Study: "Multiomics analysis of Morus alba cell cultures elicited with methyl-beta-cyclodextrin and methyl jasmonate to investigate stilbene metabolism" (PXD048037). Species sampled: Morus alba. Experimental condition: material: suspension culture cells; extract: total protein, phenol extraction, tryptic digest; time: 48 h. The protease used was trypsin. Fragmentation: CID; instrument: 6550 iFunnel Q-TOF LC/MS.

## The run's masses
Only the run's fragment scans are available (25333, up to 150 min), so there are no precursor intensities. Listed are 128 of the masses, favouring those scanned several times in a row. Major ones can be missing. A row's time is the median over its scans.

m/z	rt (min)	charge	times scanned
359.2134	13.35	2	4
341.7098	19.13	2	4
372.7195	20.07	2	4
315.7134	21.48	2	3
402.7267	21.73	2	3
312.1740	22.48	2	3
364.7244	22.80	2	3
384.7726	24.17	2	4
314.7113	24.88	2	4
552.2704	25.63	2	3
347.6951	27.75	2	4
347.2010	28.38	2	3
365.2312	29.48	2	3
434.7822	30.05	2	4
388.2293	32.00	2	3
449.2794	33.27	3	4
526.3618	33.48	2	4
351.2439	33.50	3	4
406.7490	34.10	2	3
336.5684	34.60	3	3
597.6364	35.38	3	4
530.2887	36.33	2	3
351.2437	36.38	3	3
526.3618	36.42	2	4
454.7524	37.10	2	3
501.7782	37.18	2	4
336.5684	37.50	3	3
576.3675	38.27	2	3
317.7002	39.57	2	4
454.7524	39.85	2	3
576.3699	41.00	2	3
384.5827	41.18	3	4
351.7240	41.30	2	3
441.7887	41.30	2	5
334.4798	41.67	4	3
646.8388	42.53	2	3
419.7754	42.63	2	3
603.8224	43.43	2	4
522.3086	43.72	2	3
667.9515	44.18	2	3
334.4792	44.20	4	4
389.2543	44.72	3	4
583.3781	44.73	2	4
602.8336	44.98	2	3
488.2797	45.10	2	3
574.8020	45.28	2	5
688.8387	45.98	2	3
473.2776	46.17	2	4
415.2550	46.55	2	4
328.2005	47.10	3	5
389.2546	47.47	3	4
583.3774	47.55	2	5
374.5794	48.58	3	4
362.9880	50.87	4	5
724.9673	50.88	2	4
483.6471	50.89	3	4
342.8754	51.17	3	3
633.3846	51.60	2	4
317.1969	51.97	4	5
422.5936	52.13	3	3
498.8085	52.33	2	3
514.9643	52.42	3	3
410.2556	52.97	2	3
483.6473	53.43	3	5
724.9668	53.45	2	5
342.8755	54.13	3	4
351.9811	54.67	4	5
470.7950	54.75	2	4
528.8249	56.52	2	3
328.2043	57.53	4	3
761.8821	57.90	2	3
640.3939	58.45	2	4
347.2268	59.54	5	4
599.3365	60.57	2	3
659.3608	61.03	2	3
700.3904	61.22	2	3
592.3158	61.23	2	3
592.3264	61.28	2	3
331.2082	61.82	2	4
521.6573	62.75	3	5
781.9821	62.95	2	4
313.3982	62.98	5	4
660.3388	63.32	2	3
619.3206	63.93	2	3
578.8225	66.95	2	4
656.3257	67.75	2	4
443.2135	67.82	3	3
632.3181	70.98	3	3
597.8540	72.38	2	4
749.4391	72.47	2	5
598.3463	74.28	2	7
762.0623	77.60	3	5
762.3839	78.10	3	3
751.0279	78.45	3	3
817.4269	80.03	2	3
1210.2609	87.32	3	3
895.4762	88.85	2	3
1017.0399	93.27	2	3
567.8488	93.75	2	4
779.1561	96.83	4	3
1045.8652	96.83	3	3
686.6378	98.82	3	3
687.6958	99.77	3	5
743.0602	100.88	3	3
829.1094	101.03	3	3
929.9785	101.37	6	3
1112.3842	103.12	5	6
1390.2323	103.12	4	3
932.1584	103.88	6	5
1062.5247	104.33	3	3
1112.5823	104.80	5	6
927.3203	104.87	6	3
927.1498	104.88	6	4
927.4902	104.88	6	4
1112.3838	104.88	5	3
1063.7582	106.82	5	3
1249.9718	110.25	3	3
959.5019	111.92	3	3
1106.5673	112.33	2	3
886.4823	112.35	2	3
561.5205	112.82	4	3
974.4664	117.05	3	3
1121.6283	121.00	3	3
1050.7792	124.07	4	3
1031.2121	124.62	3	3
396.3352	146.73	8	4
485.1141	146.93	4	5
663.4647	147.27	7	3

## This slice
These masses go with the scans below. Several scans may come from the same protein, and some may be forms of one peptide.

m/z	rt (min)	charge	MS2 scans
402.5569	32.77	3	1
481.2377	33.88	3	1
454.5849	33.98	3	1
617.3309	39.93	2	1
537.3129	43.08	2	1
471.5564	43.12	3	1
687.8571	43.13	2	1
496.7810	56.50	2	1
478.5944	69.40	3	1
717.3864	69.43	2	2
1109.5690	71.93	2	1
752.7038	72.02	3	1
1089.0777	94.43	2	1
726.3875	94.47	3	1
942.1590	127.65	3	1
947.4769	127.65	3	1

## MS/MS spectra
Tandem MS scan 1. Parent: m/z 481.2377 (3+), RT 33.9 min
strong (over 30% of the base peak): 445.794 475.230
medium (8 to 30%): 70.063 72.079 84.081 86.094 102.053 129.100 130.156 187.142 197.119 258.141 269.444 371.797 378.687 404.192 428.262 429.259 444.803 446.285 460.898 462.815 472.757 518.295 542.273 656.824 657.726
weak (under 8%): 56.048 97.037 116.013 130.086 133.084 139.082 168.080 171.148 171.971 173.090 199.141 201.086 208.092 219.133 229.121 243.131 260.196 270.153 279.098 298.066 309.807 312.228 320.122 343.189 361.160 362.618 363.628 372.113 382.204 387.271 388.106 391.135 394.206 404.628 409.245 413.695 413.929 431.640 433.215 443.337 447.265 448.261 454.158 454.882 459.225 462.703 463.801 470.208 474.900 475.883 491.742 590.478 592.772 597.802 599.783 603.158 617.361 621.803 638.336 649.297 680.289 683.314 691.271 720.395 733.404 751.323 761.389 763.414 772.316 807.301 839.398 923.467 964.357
Labelled peaks:
447.265 → y4
518.295 → y5
617.361 → y6
491.742 → y9 2+
542.273 → y10 2+
656.824 → y13 2+
201.086 → b2
130.086 → y1-NH3
433.215 → y8-H2O 2+
173.090 → a2
475.230 → p-H2O 3+
72.079 → imm. V
84.081 → imm. K-NH3
Proposed peptides:
1. EAGTTVEVVAAQTK with a calcium ion in place of two protons (+37.947 Da) (unlocalised) 30%
2. another sequence or form 70%

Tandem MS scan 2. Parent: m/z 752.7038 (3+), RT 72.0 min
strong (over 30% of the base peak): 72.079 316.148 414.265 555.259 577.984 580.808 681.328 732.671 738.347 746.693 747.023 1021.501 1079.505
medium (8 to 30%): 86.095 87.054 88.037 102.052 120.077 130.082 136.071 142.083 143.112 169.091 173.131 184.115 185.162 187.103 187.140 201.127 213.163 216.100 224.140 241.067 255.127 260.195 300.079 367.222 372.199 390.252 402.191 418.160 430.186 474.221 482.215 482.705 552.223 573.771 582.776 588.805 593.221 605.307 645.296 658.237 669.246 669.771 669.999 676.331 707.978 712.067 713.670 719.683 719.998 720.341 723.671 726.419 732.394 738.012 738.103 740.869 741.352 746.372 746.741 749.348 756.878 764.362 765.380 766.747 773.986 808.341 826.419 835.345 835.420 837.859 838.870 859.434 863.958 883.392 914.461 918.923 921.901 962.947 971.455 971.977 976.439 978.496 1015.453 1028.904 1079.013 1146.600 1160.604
Labelled peaks: none
Proposed peptides: none found

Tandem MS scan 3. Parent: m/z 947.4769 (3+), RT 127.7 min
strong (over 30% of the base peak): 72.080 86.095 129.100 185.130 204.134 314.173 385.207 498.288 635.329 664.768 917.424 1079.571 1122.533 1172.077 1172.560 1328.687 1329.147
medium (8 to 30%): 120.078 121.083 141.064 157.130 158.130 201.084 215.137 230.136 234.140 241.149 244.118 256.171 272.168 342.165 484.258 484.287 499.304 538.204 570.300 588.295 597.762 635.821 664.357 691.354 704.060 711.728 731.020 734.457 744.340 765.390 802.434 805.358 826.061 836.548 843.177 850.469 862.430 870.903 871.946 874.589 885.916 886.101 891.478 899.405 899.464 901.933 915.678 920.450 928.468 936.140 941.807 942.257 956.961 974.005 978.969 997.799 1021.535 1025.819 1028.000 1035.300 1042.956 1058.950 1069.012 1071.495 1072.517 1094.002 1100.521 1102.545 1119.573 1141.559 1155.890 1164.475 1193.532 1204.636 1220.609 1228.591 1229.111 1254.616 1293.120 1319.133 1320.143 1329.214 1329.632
Labelled peaks: none
Proposed peptides: unknown

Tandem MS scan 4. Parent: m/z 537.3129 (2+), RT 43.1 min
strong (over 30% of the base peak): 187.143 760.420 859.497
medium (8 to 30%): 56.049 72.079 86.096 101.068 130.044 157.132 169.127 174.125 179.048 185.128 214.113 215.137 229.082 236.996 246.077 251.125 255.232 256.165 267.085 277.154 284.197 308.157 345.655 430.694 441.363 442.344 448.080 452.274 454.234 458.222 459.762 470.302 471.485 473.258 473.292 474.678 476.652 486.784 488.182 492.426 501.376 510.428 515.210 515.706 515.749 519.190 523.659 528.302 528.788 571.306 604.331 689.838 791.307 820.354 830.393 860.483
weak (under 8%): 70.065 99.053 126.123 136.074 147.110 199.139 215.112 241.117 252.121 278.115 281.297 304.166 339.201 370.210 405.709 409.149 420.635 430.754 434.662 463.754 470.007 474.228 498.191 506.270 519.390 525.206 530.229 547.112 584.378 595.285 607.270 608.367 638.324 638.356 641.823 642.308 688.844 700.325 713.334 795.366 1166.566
Labelled peaks:
147.110 → y1
604.331 → y5
760.420 → y7
859.497 → y8
486.784 → y9 2+
215.137 → b2
470.302 → b5
474.228 → y4-NH3
187.143 → a2
528.302 → p-H2O 2+
256.165 → internal-VGV
458.222 → internal-ISQE
72.079 → imm. V
86.096 → imm. L/I
Proposed peptides:
1. TLVGVISQEK 95%

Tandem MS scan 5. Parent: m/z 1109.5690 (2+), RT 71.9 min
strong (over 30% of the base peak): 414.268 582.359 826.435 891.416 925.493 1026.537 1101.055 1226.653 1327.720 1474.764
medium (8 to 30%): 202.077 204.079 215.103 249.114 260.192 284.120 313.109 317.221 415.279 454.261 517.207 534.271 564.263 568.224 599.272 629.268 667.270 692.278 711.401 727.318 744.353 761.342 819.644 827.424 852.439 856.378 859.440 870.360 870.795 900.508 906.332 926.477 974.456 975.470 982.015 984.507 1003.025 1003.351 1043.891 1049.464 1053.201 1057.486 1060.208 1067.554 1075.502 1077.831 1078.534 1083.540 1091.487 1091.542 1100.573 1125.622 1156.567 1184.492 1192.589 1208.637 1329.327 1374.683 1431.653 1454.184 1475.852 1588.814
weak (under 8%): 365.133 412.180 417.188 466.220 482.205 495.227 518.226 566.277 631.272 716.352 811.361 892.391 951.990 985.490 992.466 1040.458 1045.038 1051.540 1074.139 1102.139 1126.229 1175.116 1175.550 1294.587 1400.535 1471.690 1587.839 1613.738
Labelled peaks:
260.192 → y2
317.221 → y3
414.268 → y4
582.359 → y6
711.401 → y7
826.435 → y8
925.493 → y9
1026.537 → y10
1125.622 → y11
1226.653 → y12
1327.720 → y13
1474.764 → y14
1587.839 → y15
951.990 → y18 2+
215.103 → b2
631.272 → b6
744.353 → b7
891.416 → b8
992.466 → b9
1192.589 → b11
1208.637 → y12-H2O
412.180 → b4-H2O
727.318 → b7-NH3
974.456 → b9-H2O
1075.502 → b10-H2O
1175.550 → b11-NH3
1374.683 → b13-H2O
716.352 → a7
1100.573 → p-H2O 2+
1101.055 → p-NH3 2+
Proposed peptides:
1. VDTNSNLFTTVTVDEPAPGLK 99%

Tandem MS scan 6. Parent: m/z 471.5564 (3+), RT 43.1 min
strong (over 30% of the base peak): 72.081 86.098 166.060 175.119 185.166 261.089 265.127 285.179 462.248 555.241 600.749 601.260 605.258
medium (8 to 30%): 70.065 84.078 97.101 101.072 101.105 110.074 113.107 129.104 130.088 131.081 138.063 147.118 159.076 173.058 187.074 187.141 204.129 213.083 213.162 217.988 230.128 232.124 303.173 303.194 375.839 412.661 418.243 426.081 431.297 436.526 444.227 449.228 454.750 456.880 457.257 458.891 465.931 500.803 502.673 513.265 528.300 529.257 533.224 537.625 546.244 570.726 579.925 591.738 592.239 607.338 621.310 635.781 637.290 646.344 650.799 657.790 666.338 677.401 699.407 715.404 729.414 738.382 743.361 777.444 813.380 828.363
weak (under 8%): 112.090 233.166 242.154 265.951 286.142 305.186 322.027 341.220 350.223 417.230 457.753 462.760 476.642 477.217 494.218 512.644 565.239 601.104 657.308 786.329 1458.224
Labelled peaks:
175.119 → y1
303.173 → y2
646.344 → y5
565.239 → y9 2+
600.749 → y10 2+
657.308 → y11 2+
213.162 → b2
444.227 → b4
591.738 → y10-H2O 2+
592.239 → y10-NH3 2+
185.166 → a2
72.081 → imm. V
86.098 → imm. L/I
Proposed peptides:
1. VIAC(+57.02)VGETLEQR with a calcium ion in place of two protons (+37.947 Da) (unlocalised) 55%
2. another sequence or form 45%

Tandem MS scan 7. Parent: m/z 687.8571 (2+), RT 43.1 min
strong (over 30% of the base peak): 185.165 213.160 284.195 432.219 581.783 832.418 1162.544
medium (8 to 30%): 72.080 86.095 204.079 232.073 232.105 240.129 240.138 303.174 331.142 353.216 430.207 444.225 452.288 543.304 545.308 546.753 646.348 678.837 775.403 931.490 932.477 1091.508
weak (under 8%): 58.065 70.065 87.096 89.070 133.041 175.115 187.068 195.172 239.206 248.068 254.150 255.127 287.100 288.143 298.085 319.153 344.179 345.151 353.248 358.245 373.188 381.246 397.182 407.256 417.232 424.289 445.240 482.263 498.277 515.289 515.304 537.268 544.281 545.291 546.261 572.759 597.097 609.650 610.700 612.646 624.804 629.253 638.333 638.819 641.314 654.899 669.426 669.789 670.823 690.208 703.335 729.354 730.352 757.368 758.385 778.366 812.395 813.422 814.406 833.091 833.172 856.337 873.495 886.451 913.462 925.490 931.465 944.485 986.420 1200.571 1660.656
Labelled peaks:
303.174 → y2
432.219 → y3
545.308 → y4
646.348 → y5
775.403 → y6
832.418 → y7
931.490 → y8
1091.508 → y9
546.261 → y9 2+
1162.544 → y10
581.783 → y10 2+
638.333 → y11 2+
213.160 → b2
284.195 → b3
444.225 → b4
543.304 → b5
729.354 → b7
1200.571 → b11
814.406 → y7-H2O
913.462 → y8-H2O
812.395 → b8-H2O
925.490 → b9-H2O
185.165 → a2
515.304 → a5
204.079 → internal-AC(+57.02)-CO
232.073 → internal-AC(+57.02)
331.142 → internal-AC(+57.02)V
344.179 → internal-ETL
72.080 → imm. V
86.095 → imm. L/I
Proposed peptides:
1. VIAC(+57.02)VGETLEQR 99%

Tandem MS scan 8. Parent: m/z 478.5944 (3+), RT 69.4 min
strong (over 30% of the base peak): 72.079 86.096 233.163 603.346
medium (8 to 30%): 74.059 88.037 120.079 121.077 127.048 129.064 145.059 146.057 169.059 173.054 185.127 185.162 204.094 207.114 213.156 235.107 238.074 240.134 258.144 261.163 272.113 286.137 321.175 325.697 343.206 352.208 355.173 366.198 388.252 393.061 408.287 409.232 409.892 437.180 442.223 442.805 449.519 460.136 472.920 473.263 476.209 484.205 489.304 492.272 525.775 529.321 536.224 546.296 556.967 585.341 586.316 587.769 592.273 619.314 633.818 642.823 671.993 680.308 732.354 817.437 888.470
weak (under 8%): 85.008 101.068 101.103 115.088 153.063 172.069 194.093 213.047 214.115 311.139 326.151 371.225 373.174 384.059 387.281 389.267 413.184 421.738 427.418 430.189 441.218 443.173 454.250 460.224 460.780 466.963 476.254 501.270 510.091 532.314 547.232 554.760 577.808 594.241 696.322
Labelled peaks:
74.059 → y1 2+
388.252 → y3
489.304 → y4
603.346 → y5
817.437 → y7
409.232 → y7 2+
888.470 → y8
173.054 → b2
286.137 → b3
546.296 → b5
732.354 → b7
371.225 → y3-NH3
585.341 → y5-H2O
586.316 → y5-NH3
492.272 → y9-H2O 2+
145.059 → a2
258.144 → a3
472.920 → p-NH3 3+
430.189 → internal-DVNT
72.079 → imm. V
86.096 → imm. L/I
120.079 → imm. F
Proposed peptides:
1. GDLFLADVNTQLK 99%

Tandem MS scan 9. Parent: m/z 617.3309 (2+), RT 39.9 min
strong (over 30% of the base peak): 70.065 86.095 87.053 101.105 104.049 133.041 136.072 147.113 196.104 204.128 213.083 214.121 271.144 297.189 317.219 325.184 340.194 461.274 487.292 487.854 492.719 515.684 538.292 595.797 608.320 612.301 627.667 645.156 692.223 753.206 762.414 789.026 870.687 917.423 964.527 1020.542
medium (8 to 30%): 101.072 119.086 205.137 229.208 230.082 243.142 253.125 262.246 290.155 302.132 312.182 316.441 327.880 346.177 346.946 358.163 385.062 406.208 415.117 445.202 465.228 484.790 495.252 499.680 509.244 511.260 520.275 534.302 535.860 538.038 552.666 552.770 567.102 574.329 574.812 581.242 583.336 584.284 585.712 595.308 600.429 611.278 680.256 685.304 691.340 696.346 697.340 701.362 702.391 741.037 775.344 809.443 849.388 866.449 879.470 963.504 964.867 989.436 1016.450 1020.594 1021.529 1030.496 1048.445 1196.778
Labelled peaks:
147.113 → y1
317.219 → y3
696.346 → y6
809.443 → y7
866.449 → y8
963.504 → y9
1020.542 → y10
574.812 → y11 2+
214.121 → b2
271.144 → b3
538.292 → b6
701.362 → b7
917.423 → b9
253.125 → b3-H2O
243.142 → a3
608.320 → p-H2O 2+
70.065 → imm. P
86.095 → imm. L/I
Proposed peptides:
1. (+27.99)-GKGPGLYTDIGK 80%
2. another sequence or form 20%

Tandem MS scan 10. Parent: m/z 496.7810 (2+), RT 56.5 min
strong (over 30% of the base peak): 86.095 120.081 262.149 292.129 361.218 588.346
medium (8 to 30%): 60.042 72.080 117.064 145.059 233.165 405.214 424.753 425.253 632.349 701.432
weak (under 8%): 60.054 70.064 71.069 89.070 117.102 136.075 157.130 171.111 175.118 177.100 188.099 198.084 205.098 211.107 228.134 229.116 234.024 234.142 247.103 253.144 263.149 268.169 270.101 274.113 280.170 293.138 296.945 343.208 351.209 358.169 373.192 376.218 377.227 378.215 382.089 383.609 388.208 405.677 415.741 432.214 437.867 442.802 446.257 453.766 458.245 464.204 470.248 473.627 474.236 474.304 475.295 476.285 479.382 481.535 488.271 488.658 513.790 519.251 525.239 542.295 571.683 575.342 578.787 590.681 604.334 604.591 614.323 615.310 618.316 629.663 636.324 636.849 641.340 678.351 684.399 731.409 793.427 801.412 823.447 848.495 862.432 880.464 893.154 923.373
Labelled peaks:
175.118 → y1
262.149 → y2
361.218 → y3
474.304 → y4
588.346 → y5
701.432 → y6
848.495 → y7
424.753 → y7 2+
145.059 → b2
292.129 → b3
405.214 → b4
519.251 → b5
632.349 → b6
731.409 → b7
343.208 → y3-H2O
684.399 → y6-NH3
415.741 → y7-H2O 2+
274.113 → b3-H2O
614.323 → b6-H2O
615.310 → b6-NH3
801.412 → b8-NH3
117.064 → a2
488.271 → p-NH3 2+
177.100 → internal-GF-CO
205.098 → internal-GF
228.134 → internal-LN
72.080 → imm. V
86.095 → imm. L/I
120.081 → imm. F
425.253 → y7 2+ M+1
Proposed peptides:
1. SGFLNLVSR 65%
2. SFGLNLVSR 10%
3. another sequence or form 25%

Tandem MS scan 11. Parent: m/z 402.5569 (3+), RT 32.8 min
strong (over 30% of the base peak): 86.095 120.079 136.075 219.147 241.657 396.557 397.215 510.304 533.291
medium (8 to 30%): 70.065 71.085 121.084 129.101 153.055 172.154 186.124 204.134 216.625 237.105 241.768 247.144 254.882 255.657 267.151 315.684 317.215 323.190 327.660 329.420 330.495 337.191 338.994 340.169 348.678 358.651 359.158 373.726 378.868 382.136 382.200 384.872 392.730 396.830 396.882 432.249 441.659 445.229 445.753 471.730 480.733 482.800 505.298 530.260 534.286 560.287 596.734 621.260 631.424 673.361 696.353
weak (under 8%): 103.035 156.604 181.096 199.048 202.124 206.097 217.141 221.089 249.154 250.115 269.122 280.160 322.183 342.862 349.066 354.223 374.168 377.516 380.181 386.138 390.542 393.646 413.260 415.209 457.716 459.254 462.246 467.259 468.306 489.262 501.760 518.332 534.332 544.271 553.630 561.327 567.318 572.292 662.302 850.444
Labelled peaks:
204.134 → y2
317.215 → y3
432.249 → y4
216.625 → y4 2+
533.291 → y5
267.151 → y5 2+
696.353 → y6
348.678 → y6 2+
186.124 → b2
397.215 → b5
510.304 → b6
255.657 → b6 2+
673.361 → b7
337.191 → b7 2+
445.229 → b9 2+
501.760 → b10 2+
129.101 → y1-H2O
340.169 → y6-NH3 2+
322.183 → b4-H2O
247.144 → b6-NH3 2+
396.557 → p-H2O 3+
396.882 → p-NH3 3+
70.065 → imm. P
86.095 → imm. L/I
136.075 → imm. Y
Proposed peptides:
1. GKGPGLYTDIGK 99%

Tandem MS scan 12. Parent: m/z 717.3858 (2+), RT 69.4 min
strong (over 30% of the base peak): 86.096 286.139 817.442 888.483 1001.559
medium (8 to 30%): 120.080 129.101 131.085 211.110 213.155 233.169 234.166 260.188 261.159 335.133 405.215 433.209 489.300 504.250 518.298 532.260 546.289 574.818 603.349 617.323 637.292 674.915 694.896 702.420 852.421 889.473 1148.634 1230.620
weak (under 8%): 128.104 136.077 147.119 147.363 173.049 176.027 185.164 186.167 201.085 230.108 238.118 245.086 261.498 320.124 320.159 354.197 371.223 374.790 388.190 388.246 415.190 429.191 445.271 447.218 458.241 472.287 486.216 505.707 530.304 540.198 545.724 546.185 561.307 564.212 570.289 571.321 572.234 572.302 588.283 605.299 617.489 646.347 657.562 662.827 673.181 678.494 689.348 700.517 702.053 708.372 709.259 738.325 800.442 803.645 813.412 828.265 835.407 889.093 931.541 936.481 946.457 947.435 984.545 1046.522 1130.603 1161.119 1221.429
Same neutral mass as scan 8, in a different charge state and at about the same time. The peaks in common include that scan's b3, b5, y4, y5, y7 and y8.
Labelled peaks:
489.300 → y4
603.349 → y5
702.420 → y6
817.442 → y7
888.483 → y8
1001.559 → y9
1148.634 → y10
574.818 → y10 2+
286.139 → b3
433.209 → b4
546.289 → b5
617.323 → b6
1046.522 → b10
129.101 → y1-H2O
371.223 → y3-NH3
984.545 → y9-NH3
1130.603 → y10-H2O
415.190 → b4-H2O
813.412 → b8-H2O
405.215 → a4
518.298 → a5
708.372 → p-H2O 2+
261.159 → internal-LF
86.096 → imm. L/I
120.080 → imm. F
Proposed peptides:
1. GDLFLADVNTQLK 99%

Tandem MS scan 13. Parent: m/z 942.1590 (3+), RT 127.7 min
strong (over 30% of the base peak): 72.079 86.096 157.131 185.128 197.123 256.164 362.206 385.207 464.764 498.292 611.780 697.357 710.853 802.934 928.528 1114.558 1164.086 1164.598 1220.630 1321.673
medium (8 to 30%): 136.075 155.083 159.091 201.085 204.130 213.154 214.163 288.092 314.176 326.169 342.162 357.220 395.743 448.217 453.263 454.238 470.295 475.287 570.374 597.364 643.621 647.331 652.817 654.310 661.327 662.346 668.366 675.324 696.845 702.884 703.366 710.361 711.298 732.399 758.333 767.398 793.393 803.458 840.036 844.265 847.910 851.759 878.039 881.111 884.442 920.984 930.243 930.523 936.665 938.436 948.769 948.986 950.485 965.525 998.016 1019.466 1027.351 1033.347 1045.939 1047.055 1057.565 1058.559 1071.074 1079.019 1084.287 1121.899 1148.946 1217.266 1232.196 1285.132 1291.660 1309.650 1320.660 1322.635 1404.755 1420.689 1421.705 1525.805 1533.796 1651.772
Labelled peaks:
362.206 → y4
475.287 → y5
732.399 → y7
928.528 → y9
464.764 → y9 2+
1057.565 → y10
1220.630 → y11
1291.660 → y12
1404.755 → y13
702.884 → y13 2+
1114.558 → y20 2+
1164.086 → y21 2+
1285.132 → y23 2+
1320.660 → y24 2+
185.128 → b2
256.164 → b3
385.207 → b4
498.292 → b5
597.364 → b6
1420.689 → b13
1533.796 → b14
157.131 → a2
470.295 → a5
201.085 → internal-AE
326.169 → internal-EPV
72.079 → imm. V
86.096 → imm. L/I
136.075 → imm. Y
159.091 → imm. W
1058.559 → y10 M+1
Proposed peptides:
1. AIAELVSDWTNVVLAYEPVWAIGTGK, carrying a sodium ion in place of a proton (+21.982 Da) at an undetermined site 90%

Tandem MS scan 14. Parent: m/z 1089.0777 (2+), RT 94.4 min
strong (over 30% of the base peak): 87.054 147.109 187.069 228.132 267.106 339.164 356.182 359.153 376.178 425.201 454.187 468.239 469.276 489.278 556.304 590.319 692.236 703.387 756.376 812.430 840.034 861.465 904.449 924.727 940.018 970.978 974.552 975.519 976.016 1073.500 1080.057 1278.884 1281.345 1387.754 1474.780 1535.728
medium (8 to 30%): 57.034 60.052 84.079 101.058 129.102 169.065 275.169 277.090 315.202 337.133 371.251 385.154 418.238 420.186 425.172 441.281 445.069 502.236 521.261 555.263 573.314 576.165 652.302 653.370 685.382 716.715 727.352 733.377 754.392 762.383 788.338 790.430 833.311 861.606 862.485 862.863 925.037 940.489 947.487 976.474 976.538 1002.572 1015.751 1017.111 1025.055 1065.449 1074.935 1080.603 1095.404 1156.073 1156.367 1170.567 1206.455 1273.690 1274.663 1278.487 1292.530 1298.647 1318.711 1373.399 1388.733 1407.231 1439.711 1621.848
Labelled peaks:
376.178 → y3
590.319 → y5
790.430 → y7
861.465 → y8
974.552 → y9
1273.690 → y12
1387.754 → y13
1621.848 → y15
975.519 → y19 2+
228.132 → b2
469.276 → b5
556.304 → b6
703.387 → b7
904.449 → b9
1474.780 → b15
129.102 → y1-H2O
359.153 → y3-NH3
685.382 → y6-H2O
339.164 → b4-NH3
1073.500 → b11-NH3
441.281 → a5
1080.057 → p-H2O 2+
420.186 → internal-FSNA
976.016 → y19 2+ M+1
Proposed peptides:
1. LNAGLSFSNADLIASLTLNDK 99%

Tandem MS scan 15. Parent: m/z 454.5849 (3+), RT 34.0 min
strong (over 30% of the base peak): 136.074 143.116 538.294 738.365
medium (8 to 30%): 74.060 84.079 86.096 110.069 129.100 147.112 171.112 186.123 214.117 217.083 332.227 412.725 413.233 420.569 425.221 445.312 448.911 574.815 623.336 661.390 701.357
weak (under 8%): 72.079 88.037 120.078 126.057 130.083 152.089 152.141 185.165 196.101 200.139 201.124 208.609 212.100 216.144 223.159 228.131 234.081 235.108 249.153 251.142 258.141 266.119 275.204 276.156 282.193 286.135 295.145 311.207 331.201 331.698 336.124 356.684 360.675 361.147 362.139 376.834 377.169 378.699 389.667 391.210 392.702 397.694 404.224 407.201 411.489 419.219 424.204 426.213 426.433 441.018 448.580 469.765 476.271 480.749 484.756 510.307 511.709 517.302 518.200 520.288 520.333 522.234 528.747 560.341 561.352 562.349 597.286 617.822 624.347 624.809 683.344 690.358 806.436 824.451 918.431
Labelled peaks:
147.112 → y1
74.060 → y1 2+
275.204 → y2
332.227 → y3
445.312 → y4
223.159 → y4 2+
560.341 → y5
661.390 → y6
331.201 → y6 2+
824.451 → y7
412.725 → y7 2+
574.815 → y11 2+
214.117 → b2
136.074 → b3 2+
425.221 → b5
538.294 → b6
701.357 → b7
129.100 → y1-H2O
806.436 → y7-H2O
407.201 → b5-H2O
520.288 → b6-H2O
683.344 → b7-H2O
392.702 → b8-H2O 2+
186.123 → a2
448.580 → p-H2O 3+
448.911 → p-NH3 3+
212.100 → internal-GPG
86.096 → imm. L/I
Proposed peptides:
1. (+27.99)-GKGPGLYTDIGKK 85%
2. another sequence or form 15%

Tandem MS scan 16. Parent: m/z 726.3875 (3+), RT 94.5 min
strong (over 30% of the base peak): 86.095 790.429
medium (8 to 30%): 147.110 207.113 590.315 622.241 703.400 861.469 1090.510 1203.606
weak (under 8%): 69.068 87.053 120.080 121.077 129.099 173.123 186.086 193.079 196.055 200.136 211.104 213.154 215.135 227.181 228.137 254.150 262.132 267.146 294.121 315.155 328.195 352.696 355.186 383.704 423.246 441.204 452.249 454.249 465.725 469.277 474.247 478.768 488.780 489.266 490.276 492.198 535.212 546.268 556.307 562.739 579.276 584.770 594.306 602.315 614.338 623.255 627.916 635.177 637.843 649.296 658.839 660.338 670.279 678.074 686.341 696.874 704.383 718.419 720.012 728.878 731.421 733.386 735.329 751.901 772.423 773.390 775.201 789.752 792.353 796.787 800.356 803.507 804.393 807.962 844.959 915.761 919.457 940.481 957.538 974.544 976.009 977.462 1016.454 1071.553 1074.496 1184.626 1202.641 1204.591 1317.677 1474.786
The same neutral mass as scan 14, at another charge and at about the same time. The peaks in common include scan 14's b2, b5, b6, y5, y7, y8 and y9.
Labelled peaks:
147.110 → y1
489.266 → y4
590.315 → y5
703.400 → y6
790.429 → y7
861.469 → y8
974.544 → y9
1202.641 → y11
1474.786 → y14
228.137 → b2
469.277 → b5
556.307 → b6
1090.510 → b11
1203.606 → b12
772.423 → y7-H2O
957.538 → y9-NH3
478.768 → y9-H2O 2+
728.878 → y14-H2O 2+
211.104 → b2-NH3
452.249 → b5-NH3
686.341 → b7-NH3
773.390 → b8-NH3
200.136 → a2
186.086 → internal-NA
86.095 → imm. L/I
120.080 → imm. F
Proposed peptides:
1. LNAGLSFSNADLIASLTLNDK 99%

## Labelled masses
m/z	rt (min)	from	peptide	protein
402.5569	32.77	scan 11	GKGPGLYTDIGK	Mitochondrial outer membrane protein porin of 34 kDa (W9QZM5)
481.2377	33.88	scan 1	EAGTTVEVVAAQTK + a calcium ion in place of two protons (+37.947 Da) (site open) (only a guess)	Triosephosphate isomerase, cytosolic (W9S728), if the peptide is right
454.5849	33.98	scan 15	(+27.99)-GKGPGLYTDIGKK	Mitochondrial outer membrane protein porin of 34 kDa (W9QZM5)
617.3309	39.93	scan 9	(+27.99)-GKGPGLYTDIGK (uncertain)	Mitochondrial outer membrane protein porin of 34 kDa (W9QZM5), if the peptide is right
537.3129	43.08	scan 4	TLVGVISQEK	CAAX prenyl protease (W9SCF4)
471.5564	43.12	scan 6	VIAC(+57.02)VGETLEQR, carrying a calcium ion in place of two protons (+37.947 Da) at an undetermined site (uncertain)	Triosephosphate isomerase, cytosolic (W9S728), if the peptide is right
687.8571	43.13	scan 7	VIAC(+57.02)VGETLEQR	Triosephosphate isomerase, cytosolic (W9S728)
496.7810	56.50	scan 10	SGFLNLVSR (uncertain)	-
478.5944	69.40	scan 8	GDLFLADVNTQLK	Mitochondrial outer membrane protein porin of 34 kDa (W9QZM5)
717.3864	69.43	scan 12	GDLFLADVNTQLK	Mitochondrial outer membrane protein porin of 34 kDa (W9QZM5)
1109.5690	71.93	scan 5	VDTNSNLFTTVTVDEPAPGLK	Mitochondrial outer membrane protein porin of 34 kDa (W9QZM5)
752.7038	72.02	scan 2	no label	-
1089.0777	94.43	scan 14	LNAGLSFSNADLIASLTLNDK	Mitochondrial outer membrane protein porin of 34 kDa (W9QZM5)
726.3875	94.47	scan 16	LNAGLSFSNADLIASLTLNDK	Mitochondrial outer membrane protein porin of 34 kDa (W9QZM5)
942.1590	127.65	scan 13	AIAELVSDWTNVVLAYEPVWAIGTGK and a sodium ion in place of a proton (+21.982 Da), position not fixed by the fragments	Triosephosphate isomerase, cytosolic (W9S728)
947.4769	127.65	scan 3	no label	-

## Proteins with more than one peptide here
- Scans 5, 8, 11, 12, 14, 15 and 16: 5 peptides of Mitochondrial outer membrane protein porin of 34 kDa (L484_001516, W9QZM5, Morus notabilis). These scans cover residues 2-14, 49-61, 71-91 and 158-178 of its 276 residues. Scan 9 may belong here too.
- Scans 7 and 13: 2 peptides of Triosephosphate isomerase, cytosolic (L484_010743, W9S728, Morus notabilis). These scans cover residues 124-135 and 150-175 of its 254 residues. Scans 1 and 6 may belong here too.